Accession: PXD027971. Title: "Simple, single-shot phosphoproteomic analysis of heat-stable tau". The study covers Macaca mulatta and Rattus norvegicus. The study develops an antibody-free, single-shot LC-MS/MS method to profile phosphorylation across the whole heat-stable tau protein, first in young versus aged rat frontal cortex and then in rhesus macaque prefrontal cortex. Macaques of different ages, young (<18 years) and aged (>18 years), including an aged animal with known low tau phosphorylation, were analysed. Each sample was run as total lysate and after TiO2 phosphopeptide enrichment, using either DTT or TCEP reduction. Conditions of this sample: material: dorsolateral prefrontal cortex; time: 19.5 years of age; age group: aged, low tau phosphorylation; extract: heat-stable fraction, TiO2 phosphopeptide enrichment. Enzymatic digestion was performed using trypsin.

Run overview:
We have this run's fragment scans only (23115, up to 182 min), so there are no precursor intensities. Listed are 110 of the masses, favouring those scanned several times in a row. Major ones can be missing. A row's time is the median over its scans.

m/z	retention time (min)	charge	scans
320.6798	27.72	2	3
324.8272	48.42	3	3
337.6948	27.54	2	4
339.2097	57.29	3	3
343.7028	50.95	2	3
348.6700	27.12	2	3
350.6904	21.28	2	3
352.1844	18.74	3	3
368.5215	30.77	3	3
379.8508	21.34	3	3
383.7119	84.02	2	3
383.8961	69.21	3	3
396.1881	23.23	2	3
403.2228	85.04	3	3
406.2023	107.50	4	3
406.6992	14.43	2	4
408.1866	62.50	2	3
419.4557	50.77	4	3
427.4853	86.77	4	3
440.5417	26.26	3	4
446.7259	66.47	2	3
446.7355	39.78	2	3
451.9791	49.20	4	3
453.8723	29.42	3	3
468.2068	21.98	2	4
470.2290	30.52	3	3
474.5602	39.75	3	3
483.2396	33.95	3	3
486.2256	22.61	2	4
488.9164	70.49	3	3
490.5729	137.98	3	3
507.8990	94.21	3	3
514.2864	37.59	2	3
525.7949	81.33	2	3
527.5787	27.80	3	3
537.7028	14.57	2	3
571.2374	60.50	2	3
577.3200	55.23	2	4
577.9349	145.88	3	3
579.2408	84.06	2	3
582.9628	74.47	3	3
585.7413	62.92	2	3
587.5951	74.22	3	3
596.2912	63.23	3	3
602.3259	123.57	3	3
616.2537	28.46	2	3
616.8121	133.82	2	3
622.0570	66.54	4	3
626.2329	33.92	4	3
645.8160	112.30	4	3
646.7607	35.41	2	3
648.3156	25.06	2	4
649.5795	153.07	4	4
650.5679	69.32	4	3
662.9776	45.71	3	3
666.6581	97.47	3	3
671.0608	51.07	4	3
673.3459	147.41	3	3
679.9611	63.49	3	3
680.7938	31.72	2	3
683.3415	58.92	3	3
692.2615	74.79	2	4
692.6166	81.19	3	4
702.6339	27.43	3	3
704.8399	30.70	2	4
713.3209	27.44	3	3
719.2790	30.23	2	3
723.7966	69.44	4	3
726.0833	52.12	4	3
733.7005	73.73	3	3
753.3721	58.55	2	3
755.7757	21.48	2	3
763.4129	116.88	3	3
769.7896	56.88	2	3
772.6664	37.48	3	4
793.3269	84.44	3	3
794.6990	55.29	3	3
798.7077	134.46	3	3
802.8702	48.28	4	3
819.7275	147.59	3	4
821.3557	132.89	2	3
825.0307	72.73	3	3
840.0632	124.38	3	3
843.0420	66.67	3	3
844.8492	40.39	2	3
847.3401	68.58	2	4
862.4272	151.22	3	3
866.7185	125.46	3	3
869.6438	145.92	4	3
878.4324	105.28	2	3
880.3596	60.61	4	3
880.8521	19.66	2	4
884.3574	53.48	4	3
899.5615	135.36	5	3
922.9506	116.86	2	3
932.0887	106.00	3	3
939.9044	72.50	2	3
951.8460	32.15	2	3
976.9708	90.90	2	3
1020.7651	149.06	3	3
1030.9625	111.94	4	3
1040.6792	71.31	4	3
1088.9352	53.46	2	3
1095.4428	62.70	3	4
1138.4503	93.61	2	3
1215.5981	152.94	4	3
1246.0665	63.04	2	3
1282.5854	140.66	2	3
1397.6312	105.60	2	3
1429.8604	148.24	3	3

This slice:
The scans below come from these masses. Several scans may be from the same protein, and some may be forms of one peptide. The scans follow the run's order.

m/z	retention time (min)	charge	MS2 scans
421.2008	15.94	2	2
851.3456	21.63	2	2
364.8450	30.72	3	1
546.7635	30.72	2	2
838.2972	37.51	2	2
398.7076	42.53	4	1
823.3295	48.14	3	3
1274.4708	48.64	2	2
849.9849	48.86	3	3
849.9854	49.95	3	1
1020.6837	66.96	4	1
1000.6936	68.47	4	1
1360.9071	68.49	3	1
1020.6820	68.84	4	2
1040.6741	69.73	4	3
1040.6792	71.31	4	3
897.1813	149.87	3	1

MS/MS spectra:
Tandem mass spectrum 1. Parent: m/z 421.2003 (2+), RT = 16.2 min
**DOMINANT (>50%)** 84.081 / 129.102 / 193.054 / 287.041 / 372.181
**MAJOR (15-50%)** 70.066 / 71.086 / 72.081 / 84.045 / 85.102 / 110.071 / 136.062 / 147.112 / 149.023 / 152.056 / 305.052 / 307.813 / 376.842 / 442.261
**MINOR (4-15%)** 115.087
Top candidate: no peptide assigned

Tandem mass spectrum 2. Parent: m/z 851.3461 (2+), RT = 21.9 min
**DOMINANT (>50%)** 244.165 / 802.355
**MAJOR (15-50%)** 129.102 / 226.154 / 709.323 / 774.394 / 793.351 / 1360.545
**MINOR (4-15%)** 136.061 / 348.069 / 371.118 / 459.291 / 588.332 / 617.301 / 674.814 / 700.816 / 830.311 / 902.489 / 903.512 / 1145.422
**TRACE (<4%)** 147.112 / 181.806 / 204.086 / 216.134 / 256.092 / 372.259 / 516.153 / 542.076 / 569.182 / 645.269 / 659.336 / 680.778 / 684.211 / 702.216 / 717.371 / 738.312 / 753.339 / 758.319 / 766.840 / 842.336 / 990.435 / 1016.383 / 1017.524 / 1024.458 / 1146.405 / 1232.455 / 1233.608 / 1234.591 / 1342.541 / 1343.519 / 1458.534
Top candidate: ADS[+79.9663]DSEDKGEESKPK
Match confidence: 0.99
Protein: Chromobox 1 (CBX1, A0A5F7ZEG7)
Peak labels:
129.102: y1-H2O
147.112: y1
216.134: internal SK
226.154: y2-H2O
244.165: y2
256.092: b3-H3PO4
371.118: b4-H3PO4
372.259: y3
459.291: y4
588.332: y5
617.301: y11++
674.814: y12++
680.778: b13-H3PO4++
702.216: b7-H3PO4
709.323: y13-H3PO4++
717.371: y6
758.319: y13++
766.840: y14-H3PO4++
774.394: y7
802.355: p-H3PO4++
830.311: b8-H3PO4
842.336: p-H2O++
902.489: y8
1016.383: b10-H3PO4
1017.524: y9
1145.422: b11-H3PO4
1232.455: b12-H3PO4
1233.608: y11
1360.545: b13-H3PO4
1458.534: b13

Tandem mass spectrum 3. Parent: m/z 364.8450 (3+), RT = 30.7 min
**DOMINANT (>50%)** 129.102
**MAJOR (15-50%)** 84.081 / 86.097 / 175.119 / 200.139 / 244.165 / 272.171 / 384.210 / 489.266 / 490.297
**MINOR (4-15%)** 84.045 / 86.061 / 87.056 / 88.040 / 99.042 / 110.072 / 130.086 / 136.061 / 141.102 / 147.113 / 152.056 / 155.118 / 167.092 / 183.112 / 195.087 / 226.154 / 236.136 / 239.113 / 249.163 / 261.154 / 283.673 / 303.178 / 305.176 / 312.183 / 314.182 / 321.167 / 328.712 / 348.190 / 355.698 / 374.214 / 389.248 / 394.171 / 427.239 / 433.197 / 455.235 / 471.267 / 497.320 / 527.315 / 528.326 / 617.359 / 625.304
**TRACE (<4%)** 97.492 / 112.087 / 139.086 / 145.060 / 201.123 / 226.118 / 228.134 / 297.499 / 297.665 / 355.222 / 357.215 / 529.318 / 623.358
Top candidate: NLGSGS[+79.9663]PKPR
Match confidence: 0.95
Protein: Dihydropyrimidinase-related protein 2 (DPYSL2, A0A1D5Q0K5)
Peak labels:
84.081: imm K-NH3
86.097: imm L/I
87.056: a1
112.087: imm R-NH3
175.119: y1
200.139: a2
228.134: b2
249.163: y4++
272.171: y2
283.673: y5-H3PO4++
312.183: y6-H3PO4++
355.698: y7-H3PO4++
384.210: y8-H3PO4++
433.197: y8++
497.320: y4
623.358: y6-H3PO4

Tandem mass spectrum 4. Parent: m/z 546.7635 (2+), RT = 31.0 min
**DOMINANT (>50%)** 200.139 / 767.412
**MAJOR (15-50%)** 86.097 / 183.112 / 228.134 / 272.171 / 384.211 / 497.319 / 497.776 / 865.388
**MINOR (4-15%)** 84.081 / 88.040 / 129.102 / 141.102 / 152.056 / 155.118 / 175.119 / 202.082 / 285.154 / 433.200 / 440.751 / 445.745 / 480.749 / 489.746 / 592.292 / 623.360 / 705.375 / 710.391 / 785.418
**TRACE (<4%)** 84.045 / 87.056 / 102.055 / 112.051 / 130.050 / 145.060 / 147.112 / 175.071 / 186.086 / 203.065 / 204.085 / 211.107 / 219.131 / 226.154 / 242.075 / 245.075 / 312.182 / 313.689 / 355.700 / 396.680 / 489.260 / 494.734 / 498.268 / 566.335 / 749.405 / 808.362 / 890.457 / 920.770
Same neutral mass as scan 3, at another charge and at about the same time. Shared peaks include that scan's b2, y1, y2, y4 and y8++.
Top candidate: NLGSGS[+79.9663]PKPR
Match confidence: 0.99
Protein: Dihydropyrimidinase-related protein 2 (DPYSL2, A0A1D5Q0K5)
Peak labels:
84.081: imm K-NH3
86.097: imm L/I
87.056: a1
145.060: internal GS
175.119: y1
200.139: a2
202.082: internal GSG
211.107: b2-NH3
226.154: internal PK
228.134: b2
272.171: y2
285.154: b3
312.182: y6-H3PO4++
355.700: y7-H3PO4++
384.211: y8-H3PO4++
433.200: y8++
440.751: y9-H3PO4++
489.746: y9++
497.319: y4
497.776: p-H3PO4++
566.335: y5-H3PO4
623.360: y6-H3PO4
710.391: y7-H3PO4
767.412: y8-H3PO4
808.362: y7
865.388: y8

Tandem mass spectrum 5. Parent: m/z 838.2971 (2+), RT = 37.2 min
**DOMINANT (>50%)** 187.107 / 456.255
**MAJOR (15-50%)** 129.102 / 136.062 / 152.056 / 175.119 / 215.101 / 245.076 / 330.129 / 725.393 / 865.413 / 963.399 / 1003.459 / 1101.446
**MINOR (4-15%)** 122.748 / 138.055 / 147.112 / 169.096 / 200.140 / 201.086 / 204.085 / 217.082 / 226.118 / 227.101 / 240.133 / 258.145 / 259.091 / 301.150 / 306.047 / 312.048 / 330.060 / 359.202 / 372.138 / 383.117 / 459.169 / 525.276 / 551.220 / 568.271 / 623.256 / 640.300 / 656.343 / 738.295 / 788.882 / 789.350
Top candidate: DVDESS[+79.9663]PQDS[+79.9663]PPSR
Match confidence: 0.70
Other contenders: DVDES[+79.9663]SPQDS[+79.9663]PPSR (0.25)
The doubt is over which residue is modified.
Protein: Microtubule-associated protein (MAPT, F6R387)
Peak labels, taking the likeliest candidate:
175.119: y1
187.107: a2
215.101: b2
217.082: internal ES
226.118: internal PQ
245.076: internal DE
330.129: b3
359.202: y3
456.255: y4
459.169: b4
525.276: y5-H3PO4
623.256: y5
640.300: y6-H3PO4
865.413: y8-H3PO4
963.399: y8

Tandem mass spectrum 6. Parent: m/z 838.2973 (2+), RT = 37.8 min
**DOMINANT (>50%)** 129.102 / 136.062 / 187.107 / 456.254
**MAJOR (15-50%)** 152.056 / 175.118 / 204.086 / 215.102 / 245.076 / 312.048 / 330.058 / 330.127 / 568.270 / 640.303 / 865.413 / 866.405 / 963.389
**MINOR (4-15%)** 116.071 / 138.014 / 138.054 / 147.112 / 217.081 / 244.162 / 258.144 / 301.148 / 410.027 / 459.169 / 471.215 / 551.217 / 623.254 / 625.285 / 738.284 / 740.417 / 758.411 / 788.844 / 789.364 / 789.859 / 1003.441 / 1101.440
Top candidate: DVDESS[+79.9663]PQDS[+79.9663]PPSR
Match confidence: 0.75
Other contenders: DVDES[+79.9663]SPQDS[+79.9663]PPSR (0.25)
The doubt is over which residue is modified.
Protein: Microtubule-associated protein (MAPT, F6R387)
Peak labels, taking the likeliest candidate:
175.118: y1
187.107: a2
215.102: b2
217.081: internal ES
245.076: internal DE
330.127: b3
456.254: y4
459.169: b4
623.254: y5
640.303: y6-H3PO4
738.284: y6
865.413: y8-H3PO4
963.389: y8

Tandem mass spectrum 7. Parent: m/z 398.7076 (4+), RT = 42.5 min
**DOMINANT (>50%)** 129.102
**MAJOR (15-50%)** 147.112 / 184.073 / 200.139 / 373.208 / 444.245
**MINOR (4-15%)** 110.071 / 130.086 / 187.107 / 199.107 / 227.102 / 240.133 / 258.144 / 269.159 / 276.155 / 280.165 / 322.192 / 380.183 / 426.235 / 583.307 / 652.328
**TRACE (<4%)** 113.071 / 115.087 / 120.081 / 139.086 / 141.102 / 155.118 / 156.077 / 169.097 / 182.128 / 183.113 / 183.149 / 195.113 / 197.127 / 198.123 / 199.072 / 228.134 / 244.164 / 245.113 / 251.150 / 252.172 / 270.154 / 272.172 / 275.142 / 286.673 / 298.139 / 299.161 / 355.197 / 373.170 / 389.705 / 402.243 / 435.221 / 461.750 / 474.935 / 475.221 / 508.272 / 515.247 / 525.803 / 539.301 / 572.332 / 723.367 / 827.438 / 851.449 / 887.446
Top candidate: no reliable match

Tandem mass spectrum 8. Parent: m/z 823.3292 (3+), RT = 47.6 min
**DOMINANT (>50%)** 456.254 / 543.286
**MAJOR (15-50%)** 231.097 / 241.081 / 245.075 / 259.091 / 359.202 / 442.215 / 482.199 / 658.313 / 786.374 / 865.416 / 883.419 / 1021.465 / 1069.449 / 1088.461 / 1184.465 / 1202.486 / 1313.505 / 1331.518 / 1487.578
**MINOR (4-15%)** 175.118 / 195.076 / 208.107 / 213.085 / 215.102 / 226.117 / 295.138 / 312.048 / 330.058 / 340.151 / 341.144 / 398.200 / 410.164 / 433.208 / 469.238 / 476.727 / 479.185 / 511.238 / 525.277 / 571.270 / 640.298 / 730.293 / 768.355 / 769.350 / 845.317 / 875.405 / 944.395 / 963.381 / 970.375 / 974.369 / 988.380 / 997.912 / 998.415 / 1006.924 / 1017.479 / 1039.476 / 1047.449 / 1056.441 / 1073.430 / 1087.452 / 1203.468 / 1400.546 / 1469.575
Top candidate: EEVDEDRDVDESS[+79.9663]PQDSPPSR
Match confidence: 0.90
Other contenders: EEVDEDRDVDES[+79.9663]SPQDSPPSR (0.05)
The doubt is over which residue is modified.
Protein: Microtubule-associated protein (MAPT, F6R387)
Peak labels, taking the likeliest candidate:
175.118: y1
215.102: internal VD
226.117: internal PQ
231.097: a2
241.081: b2-H2O
245.075: internal DE
259.091: b2
340.151: b3-H2O
341.144: internal PQD
359.202: y3
433.208: y8-H2O++
442.215: y8++
456.254: y4
476.727: y9-H3PO4++
525.277: y5-H2O
543.286: y5
640.298: y6-H2O
658.313: y6
768.355: y7-H2O
769.350: y7-NH3
786.374: y7
865.416: y8-H2O
883.419: y8
970.375: b8-H2O
988.380: b8
1006.924: y18-H3PO4++
1039.476: y10-H3PO4
1069.449: b9-H2O
1087.452: b9
1184.465: b10-H2O
1202.486: b10
1313.505: b11-H2O
1331.518: b11
1400.546: b12-H2O
1487.578: b13-H3PO4

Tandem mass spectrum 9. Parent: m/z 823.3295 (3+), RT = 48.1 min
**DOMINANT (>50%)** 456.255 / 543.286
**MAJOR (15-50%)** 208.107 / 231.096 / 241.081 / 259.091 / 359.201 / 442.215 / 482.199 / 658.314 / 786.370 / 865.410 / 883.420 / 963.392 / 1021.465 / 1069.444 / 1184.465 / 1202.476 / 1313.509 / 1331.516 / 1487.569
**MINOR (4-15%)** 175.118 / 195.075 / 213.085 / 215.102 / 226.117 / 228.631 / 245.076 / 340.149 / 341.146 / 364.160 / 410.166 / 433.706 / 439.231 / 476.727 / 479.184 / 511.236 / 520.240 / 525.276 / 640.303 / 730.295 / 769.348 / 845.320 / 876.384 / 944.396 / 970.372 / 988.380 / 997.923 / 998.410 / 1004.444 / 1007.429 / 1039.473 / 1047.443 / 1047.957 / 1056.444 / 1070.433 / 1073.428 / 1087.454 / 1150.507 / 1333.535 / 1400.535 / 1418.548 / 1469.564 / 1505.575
Same precursor as scan 8. Recurring here: that scan's y1, y3, y4, y5, y6, y7, y8 and y8++.
Top candidate: EEVDEDRDVDESS[+79.9663]PQDSPPSR
Match confidence: 0.98
Protein: Microtubule-associated protein (MAPT, F6R387)
Peak labels:
175.118: y1
215.102: internal VD
226.117: internal PQ
228.631: y4++
231.096: a2
241.081: b2-H2O
245.076: internal DE
259.091: b2
340.149: b3-H2O
341.146: internal PQD
359.201: y3
433.706: y8-NH3++
439.231: y4-NH3
442.215: y8++
456.255: y4
476.727: y9-H3PO4++
520.240: y10-H3PO4++
525.276: y5-H2O
543.286: y5
640.303: y6-H2O
658.314: y6
769.348: y7-NH3
786.370: y7
865.410: y8-H2O
883.420: y8
970.372: b8-H2O
988.380: b8
1039.473: y10-H3PO4
1056.444: y19-H3PO4++
1069.444: b9-H2O
1087.454: b9
1184.465: b10-H2O
1202.476: b10
1313.509: b11-H2O
1331.516: b11
1400.535: b12-H2O
1418.548: b12
1487.569: b13-H3PO4

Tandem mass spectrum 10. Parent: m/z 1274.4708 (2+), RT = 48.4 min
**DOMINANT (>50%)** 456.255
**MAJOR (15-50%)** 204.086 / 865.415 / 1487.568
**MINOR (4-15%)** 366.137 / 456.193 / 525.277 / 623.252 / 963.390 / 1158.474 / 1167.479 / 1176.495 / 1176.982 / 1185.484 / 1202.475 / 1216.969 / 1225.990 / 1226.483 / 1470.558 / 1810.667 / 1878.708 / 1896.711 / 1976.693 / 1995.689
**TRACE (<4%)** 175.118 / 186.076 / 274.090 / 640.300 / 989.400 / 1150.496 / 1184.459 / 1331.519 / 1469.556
Against scan 9, this peptide measures about 79.96 Da heavier. Shared peaks include scan 9's b10, b11, y1 and y4. Moved by the same mass: that scan's y5 to 623.252, y8 to 963.390.
Top candidate: EEVDEDRDVDESS[+79.9663]PQDS[+79.9663]PPSR
Match confidence: 0.85
Other contenders: anything else (0.15)
Protein: Microtubule-associated protein (MAPT, F6R387)
Peak labels:
175.118: y1
456.255: y4
525.277: y5-H3PO4
623.252: y5
640.300: y6-H3PO4
865.415: y8-H3PO4
963.390: y8
989.400: y17-H3PO4++
1184.459: b10-H2O
1202.475: b10
1331.519: b11
1487.568: b13-H3PO4
1810.667: b15

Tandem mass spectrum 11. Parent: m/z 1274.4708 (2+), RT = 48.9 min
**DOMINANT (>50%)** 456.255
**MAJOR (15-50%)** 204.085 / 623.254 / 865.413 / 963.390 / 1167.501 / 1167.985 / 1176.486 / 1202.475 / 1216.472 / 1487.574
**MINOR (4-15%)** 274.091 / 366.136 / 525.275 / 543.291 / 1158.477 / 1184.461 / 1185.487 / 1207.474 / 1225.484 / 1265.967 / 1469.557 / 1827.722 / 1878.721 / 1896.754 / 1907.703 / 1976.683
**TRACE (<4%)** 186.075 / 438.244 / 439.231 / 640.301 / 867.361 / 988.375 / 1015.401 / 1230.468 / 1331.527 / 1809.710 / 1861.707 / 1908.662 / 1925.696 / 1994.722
Same precursor as scan 10. The peaks in common include that scan's b10, b11, y4, y5 and y8.
Top candidate: EEVDEDRDVDESS[+79.9663]PQDS[+79.9663]PPSR
Match confidence: 0.85
Other contenders: anything else (0.15)
Protein: Microtubule-associated protein (MAPT, F6R387)
Peak labels:
438.244: y4-H2O
439.231: y4-NH3
456.255: y4
525.275: y5-H3PO4
623.254: y5
640.301: y6-H3PO4
865.413: y8-H3PO4
867.361: y15-H3PO4++
963.390: y8
988.375: b8
1184.461: b10-H2O
1202.475: b10
1225.484: p-H3PO4++
1265.967: p-NH3++
1331.527: b11
1487.574: b13-H3PO4
1827.722: b16-H3PO4
1908.662: b16-NH3
1925.696: b16
1994.722: b17-H3PO4

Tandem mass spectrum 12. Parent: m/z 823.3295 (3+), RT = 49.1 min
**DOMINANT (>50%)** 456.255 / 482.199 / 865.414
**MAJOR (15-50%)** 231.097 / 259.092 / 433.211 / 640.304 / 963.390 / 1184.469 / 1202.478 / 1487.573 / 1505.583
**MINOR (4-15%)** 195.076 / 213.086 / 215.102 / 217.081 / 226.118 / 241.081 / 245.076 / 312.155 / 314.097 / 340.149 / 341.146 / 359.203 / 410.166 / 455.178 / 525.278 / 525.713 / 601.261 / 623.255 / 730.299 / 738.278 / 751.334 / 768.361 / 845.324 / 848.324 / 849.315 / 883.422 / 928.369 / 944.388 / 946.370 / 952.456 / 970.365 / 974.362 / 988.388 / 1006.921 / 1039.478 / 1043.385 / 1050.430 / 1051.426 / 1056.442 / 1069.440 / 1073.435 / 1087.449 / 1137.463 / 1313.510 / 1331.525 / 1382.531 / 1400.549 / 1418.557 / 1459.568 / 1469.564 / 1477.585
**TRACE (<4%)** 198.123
The same precursor as scan 9. A modification may sit on another residue here, which would move the fragments between the two sites. Shared peaks include scan 9's b2, b8, b9, b10, b11, b12, y3 and y4.
Top candidate: EEVDEDRDVDESSPQDS[+79.9663]PPSR
Match confidence: 0.99
Protein: Microtubule-associated protein (MAPT, F6R387)
Peak labels:
198.123: internal PQ-CO
215.102: internal VD
217.081: internal ES
226.118: internal PQ
231.097: a2
241.081: b2-H2O
245.076: internal DE
259.092: b2
340.149: b3-H2O
341.146: internal PQD
359.203: y3
433.211: y8-H3PO4++
455.178: b4-H2O
456.255: y4
482.199: y8++
525.278: y5-H3PO4
525.713: y9++
623.255: y5
640.304: y6-H3PO4
738.278: y6
768.361: y7-H3PO4
848.324: y7-H2O
849.315: y7-NH3
865.414: y8-H3PO4
946.370: y8-NH3
952.456: y9-H3PO4
963.390: y8
970.365: b8-H2O
988.388: b8
1006.921: y18-H3PO4++
1039.478: y10-H3PO4
1050.430: y9
1051.426: y9 isotope
1056.442: y19-H3PO4++
1069.440: b9-H2O
1087.449: b9
1137.463: y10
1184.469: b10-H2O
1202.478: b10
1313.510: b11-H2O
1331.525: b11
1400.549: b12-H2O
1418.557: b12
1477.585: a13
1487.573: b13-H2O
1505.583: b13

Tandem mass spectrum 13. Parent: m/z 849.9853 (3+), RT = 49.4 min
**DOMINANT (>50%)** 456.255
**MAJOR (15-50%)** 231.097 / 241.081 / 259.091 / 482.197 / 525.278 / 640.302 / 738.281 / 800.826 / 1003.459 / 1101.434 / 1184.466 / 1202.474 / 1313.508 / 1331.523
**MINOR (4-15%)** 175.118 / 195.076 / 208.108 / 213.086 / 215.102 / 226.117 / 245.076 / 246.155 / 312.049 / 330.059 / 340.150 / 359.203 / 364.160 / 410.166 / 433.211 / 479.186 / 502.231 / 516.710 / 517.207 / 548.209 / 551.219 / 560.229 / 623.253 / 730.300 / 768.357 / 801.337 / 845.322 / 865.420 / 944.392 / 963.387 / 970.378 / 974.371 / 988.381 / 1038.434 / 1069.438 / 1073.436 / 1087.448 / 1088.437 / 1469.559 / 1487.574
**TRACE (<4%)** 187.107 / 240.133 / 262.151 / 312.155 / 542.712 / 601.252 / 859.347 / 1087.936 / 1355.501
Same neutral mass as scan 10, at another charge. Shared peaks include scan 10's b10, b11, y1, y4, y5 and y8.
Top candidate: EEVDEDRDVDESS[+79.9663]PQDS[+79.9663]PPSR
Match confidence: 0.95
Protein: Microtubule-associated protein (MAPT, F6R387)
Peak labels:
175.118: y1
187.107: internal VD-CO
215.102: internal VD
226.117: internal PQ
231.097: a2
241.081: b2-H2O
245.076: internal DE
259.091: b2
262.151: y2
340.150: b3-H2O
359.203: y3
433.211: y8-H3PO4++
456.255: y4
482.197: y8++
516.710: y9-H3PO4++
517.207: y9-H3PO4++ isotope
525.278: y5-H3PO4
560.229: y10-H3PO4++
623.253: y5
640.302: y6-H3PO4
738.281: y6
768.357: y7-H3PO4
865.420: y8-H3PO4
963.387: y8
970.378: b8-H2O
988.381: b8
1069.438: b9-H2O
1087.448: b9
1184.466: b10-H2O
1202.474: b10
1313.508: b11-H2O
1331.523: b11
1487.574: b13-H3PO4

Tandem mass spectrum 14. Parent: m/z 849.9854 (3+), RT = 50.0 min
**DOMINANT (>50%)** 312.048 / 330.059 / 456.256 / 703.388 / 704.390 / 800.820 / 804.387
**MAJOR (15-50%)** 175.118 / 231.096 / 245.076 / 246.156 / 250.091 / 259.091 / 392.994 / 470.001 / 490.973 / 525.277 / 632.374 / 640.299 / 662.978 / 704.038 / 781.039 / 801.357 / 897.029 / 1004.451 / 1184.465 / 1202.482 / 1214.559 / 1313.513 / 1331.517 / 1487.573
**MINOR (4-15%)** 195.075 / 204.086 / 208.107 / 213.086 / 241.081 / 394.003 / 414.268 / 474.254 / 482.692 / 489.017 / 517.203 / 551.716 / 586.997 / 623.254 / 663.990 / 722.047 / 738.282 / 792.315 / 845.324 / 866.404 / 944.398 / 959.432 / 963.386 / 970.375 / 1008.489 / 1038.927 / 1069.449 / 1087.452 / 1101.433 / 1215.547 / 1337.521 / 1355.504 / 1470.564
The same precursor as scan 13. Shared peaks include that scan's b9, b10, b11, y1, y4, y5, y6 and y8.
Top candidate: EEVDEDRDVDESS[+79.9663]PQDS[+79.9663]PPSR
Match confidence: 0.75
Other contenders: EEVDEDRDVDES[+79.9663]SPQDS[+79.9663]PPSR (0.15)
The doubt is over which residue is modified.
Protein: Microtubule-associated protein (MAPT, F6R387)
Peak labels, taking the likeliest candidate:
175.118: y1
231.096: a2
241.081: b2-H2O
259.091: b2
456.256: y4
525.277: y5-H3PO4
623.254: y5
640.299: y6-H3PO4
738.282: y6
963.386: y8
970.375: b8-H2O
1069.449: b9-H2O
1087.452: b9
1184.465: b10-H2O
1202.482: b10
1313.513: b11-H2O
1331.517: b11
1487.573: b13-H3PO4

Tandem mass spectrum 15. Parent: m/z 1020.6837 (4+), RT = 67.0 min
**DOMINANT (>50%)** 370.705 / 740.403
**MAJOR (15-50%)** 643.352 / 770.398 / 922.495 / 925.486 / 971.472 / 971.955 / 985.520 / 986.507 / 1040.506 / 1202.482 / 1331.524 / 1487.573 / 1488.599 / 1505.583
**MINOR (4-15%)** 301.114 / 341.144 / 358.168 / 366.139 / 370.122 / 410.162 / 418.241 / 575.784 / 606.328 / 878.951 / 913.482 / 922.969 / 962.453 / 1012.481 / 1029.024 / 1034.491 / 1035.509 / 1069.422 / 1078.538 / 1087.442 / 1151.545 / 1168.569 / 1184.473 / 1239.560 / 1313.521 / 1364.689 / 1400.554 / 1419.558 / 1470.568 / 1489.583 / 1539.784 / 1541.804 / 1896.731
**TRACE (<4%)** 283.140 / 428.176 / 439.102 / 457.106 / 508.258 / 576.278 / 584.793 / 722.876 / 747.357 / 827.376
Top candidate: EEVDEDRDVDESS[+79.9663]PQDSPPSRVS[+79.9663]PVQDGQPPQTAAR
Match confidence: 0.35
Other contenders: EEVDEDRDVDESSPQDS[+79.9663]PPSRVS[+79.9663]PVQDGQPPQTAAR (0.30); EEVDEDRDVDES[+79.9663]SPQDSPPSRVS[+79.9663]PVQDGQPPQTAAR (0.10); EEVDEDRDVDESS[+79.9663]PQDSPPS[+79.9663]RVSPVQDGQPPQTAAR (0.05); anything else (0.20)
The doubt is over which residue is modified.
Protein: Microtubule-associated protein (MAPT, F6R387), if the peptide is right
Peak labels, taking the likeliest candidate:
283.140: internal GQP
301.114: internal QDG
341.144: internal PQD
370.705: y7++
418.241: y4
428.176: b7-H2O++
575.784: y11-H2O++
576.278: y11-NH3++
584.793: y11++
643.352: y6
740.403: y7
925.486: y9
985.520: y19-H3PO4++
1029.024: y20-H3PO4++
1034.491: y19++
1040.506: y10
1087.442: b9
1151.545: y11-NH3
1168.569: y11
1184.473: b10-H2O
1202.482: b10
1239.560: y23-NH3++
1313.521: b11-H2O
1331.524: b11
1364.689: y13
1400.554: b12-H2O
1487.573: b13-H3PO4

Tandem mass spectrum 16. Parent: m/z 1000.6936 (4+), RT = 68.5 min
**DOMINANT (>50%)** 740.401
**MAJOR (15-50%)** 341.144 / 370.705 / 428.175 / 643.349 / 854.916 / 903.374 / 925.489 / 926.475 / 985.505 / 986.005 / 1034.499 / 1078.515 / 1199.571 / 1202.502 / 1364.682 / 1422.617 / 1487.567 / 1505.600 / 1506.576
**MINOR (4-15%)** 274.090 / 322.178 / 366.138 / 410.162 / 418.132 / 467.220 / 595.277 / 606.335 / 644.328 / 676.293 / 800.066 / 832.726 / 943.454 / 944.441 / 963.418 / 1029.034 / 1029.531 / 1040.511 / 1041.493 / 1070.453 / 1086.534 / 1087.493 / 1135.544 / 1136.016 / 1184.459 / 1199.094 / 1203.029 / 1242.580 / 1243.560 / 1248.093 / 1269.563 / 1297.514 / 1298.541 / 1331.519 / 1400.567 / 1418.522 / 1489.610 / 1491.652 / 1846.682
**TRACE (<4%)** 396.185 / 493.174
Against scan 12, this peptide measures about 1531.78 Da heavier. Shared peaks include scan 12's b10, b11 and b13. Moved by the same mass, divided by the ion's charge: that scan's y8++ to 1248.093 (y23++ here).
Top candidate: EEVDEDRDVDESSPQDSPPSRVS[+79.9663]PVQDGQPPQTAAR
Match confidence: 0.65
Other contenders: EEVDEDRDVDESSPQDSPPS[+79.9663]RVSPVQDGQPPQTAAR (0.20)
The doubt is over which residue is modified.
Protein: Microtubule-associated protein (MAPT, F6R387)
Peak labels, taking the likeliest candidate:
322.178: y6++
341.144: internal PQD
370.705: y7++
428.175: b7-H2O++
643.349: y6
740.401: y7
925.489: y9
985.505: y19-H3PO4++
986.005: y19-H3PO4++ isotope
1029.034: y20-H3PO4++
1029.531: y20-H3PO4++ isotope
1034.499: y19++
1040.511: y10
1086.534: y21-H3PO4++
1135.544: y21++
1184.459: b10-H2O
1199.094: y23-H3PO4++
1199.571: y22++
1202.502: b10
1248.093: y23++
1269.563: b23-H3PO4++
1331.519: b11
1364.682: y13
1400.567: b12-H2O
1487.567: b13-H2O
1505.600: b13

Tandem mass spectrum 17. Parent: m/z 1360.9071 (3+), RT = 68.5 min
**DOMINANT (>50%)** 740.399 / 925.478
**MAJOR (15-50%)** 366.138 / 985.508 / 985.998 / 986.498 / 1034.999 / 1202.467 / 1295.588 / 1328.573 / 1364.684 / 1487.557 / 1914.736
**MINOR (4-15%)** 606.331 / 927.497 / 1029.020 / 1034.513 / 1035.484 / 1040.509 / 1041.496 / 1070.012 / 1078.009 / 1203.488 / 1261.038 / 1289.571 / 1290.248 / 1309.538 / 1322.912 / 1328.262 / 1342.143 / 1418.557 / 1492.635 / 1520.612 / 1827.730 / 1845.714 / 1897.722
Top candidate: EEVDEDRDVDESS[+79.9663]PQDSPPSRVS[+79.9663]PVQDGQPPQTAAR selected as M+1
Match confidence: 0.55
Other contenders: EEVDEDRDVDESSPQDS[+79.9663]PPSRVS[+79.9663]PVQDGQPPQTAAR selected as M+1 (0.15); EEVDEDRDVDESS[+79.9663]PQDSPPS[+79.9663]RVSPVQDGQPPQTAAR selected as M+1 (0.10); anything else (0.20)
The doubt is over which residue is modified.
Protein: Microtubule-associated protein (MAPT, F6R387), if the peptide is right
Peak labels, taking the likeliest candidate:
740.399: y7
925.478: y9
985.508: y19-H3PO4++
1029.020: y20-H3PO4++
1034.513: y19++
1040.509: y10
1078.009: y20++
1202.467: b10
1309.538: b23-H3PO4++
1364.684: y13
1418.557: b12
1487.557: b13-H3PO4
1520.612: b26++
1827.730: b16-H3PO4
1914.736: b17-H3PO4

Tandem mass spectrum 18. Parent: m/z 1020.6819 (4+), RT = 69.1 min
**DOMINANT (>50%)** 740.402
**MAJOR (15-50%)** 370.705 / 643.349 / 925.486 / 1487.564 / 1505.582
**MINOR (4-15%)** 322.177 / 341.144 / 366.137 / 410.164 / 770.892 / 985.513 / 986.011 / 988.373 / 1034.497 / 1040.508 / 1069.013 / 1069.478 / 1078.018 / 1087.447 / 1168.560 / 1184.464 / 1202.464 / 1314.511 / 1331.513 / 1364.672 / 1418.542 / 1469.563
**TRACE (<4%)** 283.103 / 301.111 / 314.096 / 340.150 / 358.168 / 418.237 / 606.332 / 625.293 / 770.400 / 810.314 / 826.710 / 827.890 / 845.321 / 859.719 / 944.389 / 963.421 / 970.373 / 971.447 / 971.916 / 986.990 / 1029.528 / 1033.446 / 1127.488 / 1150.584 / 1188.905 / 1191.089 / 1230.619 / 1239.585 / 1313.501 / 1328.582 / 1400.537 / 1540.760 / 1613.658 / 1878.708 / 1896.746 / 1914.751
Relative to scan 13, the neutral mass is about 1531.76 Da heavier. Recurring here: scan 13's b8, b9, b10 and b11.
Top candidate: EEVDEDRDVDESSPQDS[+79.9663]PPSRVS[+79.9663]PVQDGQPPQTAAR
Match confidence: 0.60
Other contenders: EEVDEDRDVDESS[+79.9663]PQDSPPSRVS[+79.9663]PVQDGQPPQTAAR (0.15); EEVDEDRDVDESSPQDS[+79.9663]PPS[+79.9663]RVSPVQDGQPPQTAAR (0.10); anything else (0.15)
The doubt is over which residue is modified.
Protein: Microtubule-associated protein (MAPT, F6R387)
Peak labels, taking the likeliest candidate:
301.111: internal QDG
322.177: y6++
340.150: b3-H2O
341.144: internal PQD
370.705: y7++
418.237: y4
625.293: y17+++
643.349: y6
740.402: y7
925.486: y9
970.373: b8-H2O
985.513: y19-H3PO4++
986.011: y19-H3PO4++ isotope
988.373: b8
1034.497: y19++
1040.508: y10
1069.013: y20-H3PO4++
1087.447: b9
1168.560: y11
1184.464: b10-H2O
1202.464: b10
1313.501: b11-H2O
1314.511: b11-NH3
1331.513: b11
1364.672: y13
1400.537: b12-H2O
1418.542: b12
1487.564: b13-H2O
1505.582: b13
1914.751: b17-H3PO4

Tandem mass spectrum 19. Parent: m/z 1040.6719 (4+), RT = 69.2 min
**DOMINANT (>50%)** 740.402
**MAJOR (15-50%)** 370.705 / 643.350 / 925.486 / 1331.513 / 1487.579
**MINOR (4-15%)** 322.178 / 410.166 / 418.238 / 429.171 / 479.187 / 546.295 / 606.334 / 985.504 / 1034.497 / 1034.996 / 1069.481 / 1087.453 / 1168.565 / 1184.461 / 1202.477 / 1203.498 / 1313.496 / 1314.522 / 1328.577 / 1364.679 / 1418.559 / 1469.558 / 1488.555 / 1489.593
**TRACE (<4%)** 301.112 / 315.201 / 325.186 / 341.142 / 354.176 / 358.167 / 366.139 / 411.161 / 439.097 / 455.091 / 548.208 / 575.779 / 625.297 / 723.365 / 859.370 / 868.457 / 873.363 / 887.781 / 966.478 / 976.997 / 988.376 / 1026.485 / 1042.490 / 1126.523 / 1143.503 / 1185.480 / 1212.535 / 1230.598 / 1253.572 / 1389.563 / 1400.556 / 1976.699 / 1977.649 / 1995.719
Compared with scan 13, this peptide measures about 1611.72 Da heavier. The peaks in common include that scan's b8, b9, b10 and b11.
Top candidate: EEVDEDRDVDESS[+79.9663]PQDS[+79.9663]PPSRVS[+79.9663]PVQDGQPPQTAAR
Match confidence: 0.75
Other contenders: EEVDEDRDVDESS[+79.9663]PQDS[+79.9663]PPS[+79.9663]RVSPVQDGQPPQTAAR (0.15)
The doubt is over which residue is modified.
Protein: Microtubule-associated protein (MAPT, F6R387)
Peak labels, taking the likeliest candidate:
301.112: internal QDG
322.178: y6++
325.186: internal PVQ
341.142: internal PQD
358.167: b3
370.705: y7++
418.238: y4
429.171: internal QDGQ
546.295: y5
575.779: y11-H2O++
625.297: y17+++
643.350: y6
723.365: y7-NH3
740.402: y7
868.457: y8
873.363: b7
925.486: y9
985.504: y19-H3PO4++
988.376: b8
1034.497: y19++
1034.996: y19++ isotope
1087.453: b9
1126.523: y21-H3PO4++
1168.565: y11
1184.461: b10-H2O
1202.477: b10
1313.496: b11-H2O
1331.513: b11
1364.679: y13
1400.556: b12-H2O
1418.559: b12
1487.579: b13-H3PO4

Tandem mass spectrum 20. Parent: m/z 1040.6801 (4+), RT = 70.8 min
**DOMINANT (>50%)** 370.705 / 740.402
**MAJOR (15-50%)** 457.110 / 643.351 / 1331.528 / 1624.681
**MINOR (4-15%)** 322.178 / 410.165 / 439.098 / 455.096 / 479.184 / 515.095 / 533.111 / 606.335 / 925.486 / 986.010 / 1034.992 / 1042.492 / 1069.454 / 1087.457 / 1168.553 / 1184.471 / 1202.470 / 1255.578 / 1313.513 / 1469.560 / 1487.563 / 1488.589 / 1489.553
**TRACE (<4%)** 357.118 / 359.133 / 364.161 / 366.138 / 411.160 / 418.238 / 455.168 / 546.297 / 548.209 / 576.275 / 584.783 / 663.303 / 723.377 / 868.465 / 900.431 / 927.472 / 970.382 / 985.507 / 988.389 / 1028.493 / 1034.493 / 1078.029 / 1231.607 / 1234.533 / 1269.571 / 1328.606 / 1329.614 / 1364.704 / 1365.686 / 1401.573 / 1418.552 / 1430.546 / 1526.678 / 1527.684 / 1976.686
Compared with scan 13, the neutral mass is about 1611.76 Da heavier. The peaks in common include scan 13's b8, b9, b10 and b11.
Top candidate: EEVDEDRDVDESS[+79.9663]PQDS[+79.9663]PPSRVS[+79.9663]PVQDGQPPQTAAR
Match confidence: 0.70
Other contenders: EEVDEDRDVDESS[+79.9663]PQDS[+79.9663]PPS[+79.9663]RVSPVQDGQPPQTAAR (0.15); anything else (0.15)
The doubt is over which residue is modified.
Protein: Microtubule-associated protein (MAPT, F6R387)
Peak labels, taking the likeliest candidate:
322.178: y6++
370.705: y7++
418.238: y4
546.297: y5
576.275: y11-NH3++
584.783: y11++
643.351: y6
723.377: y7-NH3
740.402: y7
868.465: y8
925.486: y9
970.382: b8-H2O
985.507: y19-H3PO4++
988.389: b8
1034.493: y19++
1034.992: y19++ isotope
1069.454: b9-H2O
1087.457: b9
1168.553: y11
1184.471: b10-H2O
1202.470: b10
1313.513: b11-H2O
1331.528: b11
1364.704: y13
1418.552: b12
1487.563: b13-H3PO4

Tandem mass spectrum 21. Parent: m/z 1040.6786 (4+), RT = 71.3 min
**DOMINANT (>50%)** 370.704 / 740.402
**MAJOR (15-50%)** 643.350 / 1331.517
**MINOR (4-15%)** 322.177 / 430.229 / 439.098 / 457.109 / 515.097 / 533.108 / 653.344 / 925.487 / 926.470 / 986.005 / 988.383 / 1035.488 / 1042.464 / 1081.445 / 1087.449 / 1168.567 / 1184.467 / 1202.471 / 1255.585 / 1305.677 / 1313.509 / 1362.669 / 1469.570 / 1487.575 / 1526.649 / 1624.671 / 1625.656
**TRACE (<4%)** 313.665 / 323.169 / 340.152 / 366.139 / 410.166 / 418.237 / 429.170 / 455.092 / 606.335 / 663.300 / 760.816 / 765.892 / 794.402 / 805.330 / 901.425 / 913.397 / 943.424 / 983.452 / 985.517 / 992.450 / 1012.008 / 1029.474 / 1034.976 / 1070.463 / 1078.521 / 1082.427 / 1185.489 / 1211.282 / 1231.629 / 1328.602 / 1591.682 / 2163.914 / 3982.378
Against scan 13, the neutral mass is about 1611.75 Da heavier. The peaks in common include scan 13's b8, b9, b10 and b11.
Top candidate: EEVDEDRDVDESS[+79.9663]PQDS[+79.9663]PPSRVS[+79.9663]PVQDGQPPQTAAR
Match confidence: 0.55
Other contenders: EEVDEDRDVDESS[+79.9663]PQDS[+79.9663]PPS[+79.9663]RVSPVQDGQPPQTAAR (0.10); EEVDEDRDVDES[+79.9663]SPQDS[+79.9663]PPSRVS[+79.9663]PVQDGQPPQTAAR (0.10); anything else (0.25)
The doubt is over which residue is modified.
Protein: Microtubule-associated protein (MAPT, F6R387), if the peptide is right
Peak labels, taking the likeliest candidate:
313.665: y6-NH3++
322.177: y6++
323.169: internal QPP
340.152: b3-H2O
370.704: y7++
418.237: y4
429.170: internal QDGQ
643.350: y6
740.402: y7
925.487: y9
985.517: y19-H3PO4++
988.383: b8
1087.449: b9
1168.567: y11
1184.467: b10-H2O
1202.471: b10
1313.509: b11-H2O
1331.517: b11
1487.575: b13-H3PO4

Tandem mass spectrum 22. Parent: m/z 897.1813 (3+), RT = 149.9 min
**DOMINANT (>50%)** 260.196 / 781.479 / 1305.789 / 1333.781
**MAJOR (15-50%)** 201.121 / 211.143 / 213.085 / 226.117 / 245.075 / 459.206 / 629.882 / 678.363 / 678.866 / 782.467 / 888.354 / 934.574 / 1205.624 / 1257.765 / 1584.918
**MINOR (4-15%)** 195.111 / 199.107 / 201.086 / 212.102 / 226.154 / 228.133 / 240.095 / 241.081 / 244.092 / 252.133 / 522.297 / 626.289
Top candidate: GVAGALRPLVQATVPAT[+79.9663]PKPPVLDLK selected as M+1
Match confidence: 0.60
Other contenders: anything else (0.40)
Protein: Cytochrome b-c1 complex subunit Rieske, mitochondrial (LOC700087, G7NLE4), if the peptide is right
Peak labels:
195.111: internal PP
201.121: internal TV
211.143: internal PL
226.154: internal PK
228.133: b3
260.196: y2
678.363: y12++
678.866: y12++ isotope
781.479: y7
934.574: b10
1305.789: a14
1333.781: b14
1584.918: b17-H3PO4

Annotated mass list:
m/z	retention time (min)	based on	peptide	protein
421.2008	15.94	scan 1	unknown	-
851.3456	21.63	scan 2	ADS[+79.9663]DSEDKGEESKPK	CBX1
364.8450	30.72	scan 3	NLGSGS[+79.9663]PKPR	DPYSL2
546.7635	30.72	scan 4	NLGSGS[+79.9663]PKPR	DPYSL2
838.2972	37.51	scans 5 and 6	DVDESS[+79.9663]PQDS[+79.9663]PPSR (site uncertain)	MAPT
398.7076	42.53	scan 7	unknown	-
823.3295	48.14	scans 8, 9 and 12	EEVDEDRDVDESSPQDS[+79.9663]PPSR	MAPT
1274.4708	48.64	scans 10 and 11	EEVDEDRDVDESS[+79.9663]PQDS[+79.9663]PPSR	MAPT
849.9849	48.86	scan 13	EEVDEDRDVDESS[+79.9663]PQDS[+79.9663]PPSR	MAPT
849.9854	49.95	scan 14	EEVDEDRDVDESS[+79.9663]PQDS[+79.9663]PPSR (site uncertain)	MAPT
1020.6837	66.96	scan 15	EEVDEDRDVDESS[+79.9663]PQDSPPSRVS[+79.9663]PVQDGQPPQTAAR (only a guess)	MAPT, if the peptide is right
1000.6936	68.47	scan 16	EEVDEDRDVDESSPQDSPPSRVS[+79.9663]PVQDGQPPQTAAR (site uncertain)	MAPT
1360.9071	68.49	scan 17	EEVDEDRDVDESS[+79.9663]PQDSPPSRVS[+79.9663]PVQDGQPPQTAAR selected as M+1 (uncertain)	MAPT, if the peptide is right
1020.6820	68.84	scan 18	EEVDEDRDVDESSPQDS[+79.9663]PPSRVS[+79.9663]PVQDGQPPQTAAR (site uncertain)	MAPT
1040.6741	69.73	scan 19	EEVDEDRDVDESS[+79.9663]PQDS[+79.9663]PPSRVS[+79.9663]PVQDGQPPQTAAR (site uncertain)	MAPT
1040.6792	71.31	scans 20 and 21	EEVDEDRDVDESS[+79.9663]PQDS[+79.9663]PPSRVS[+79.9663]PVQDGQPPQTAAR (site uncertain)	MAPT
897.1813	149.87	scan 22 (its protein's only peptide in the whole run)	GVAGALRPLVQATVPAT[+79.9663]PKPPVLDLK selected as M+1 (uncertain)	Cytochrome b-c1 complex subunit Rieske, mitochondrial (G7NLE4), if the peptide is right (rests on one peptide)

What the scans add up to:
- Scans 5, 6, 8, 9, 10, 11, 12, 13, 14, 16, 18, 19 and 20: 3 peptides of Microtubule-associated protein (MAPT, F6R387). These scans cover residues 216-251 of its 776 residues. Scans 15, 17 and 21 may belong here too.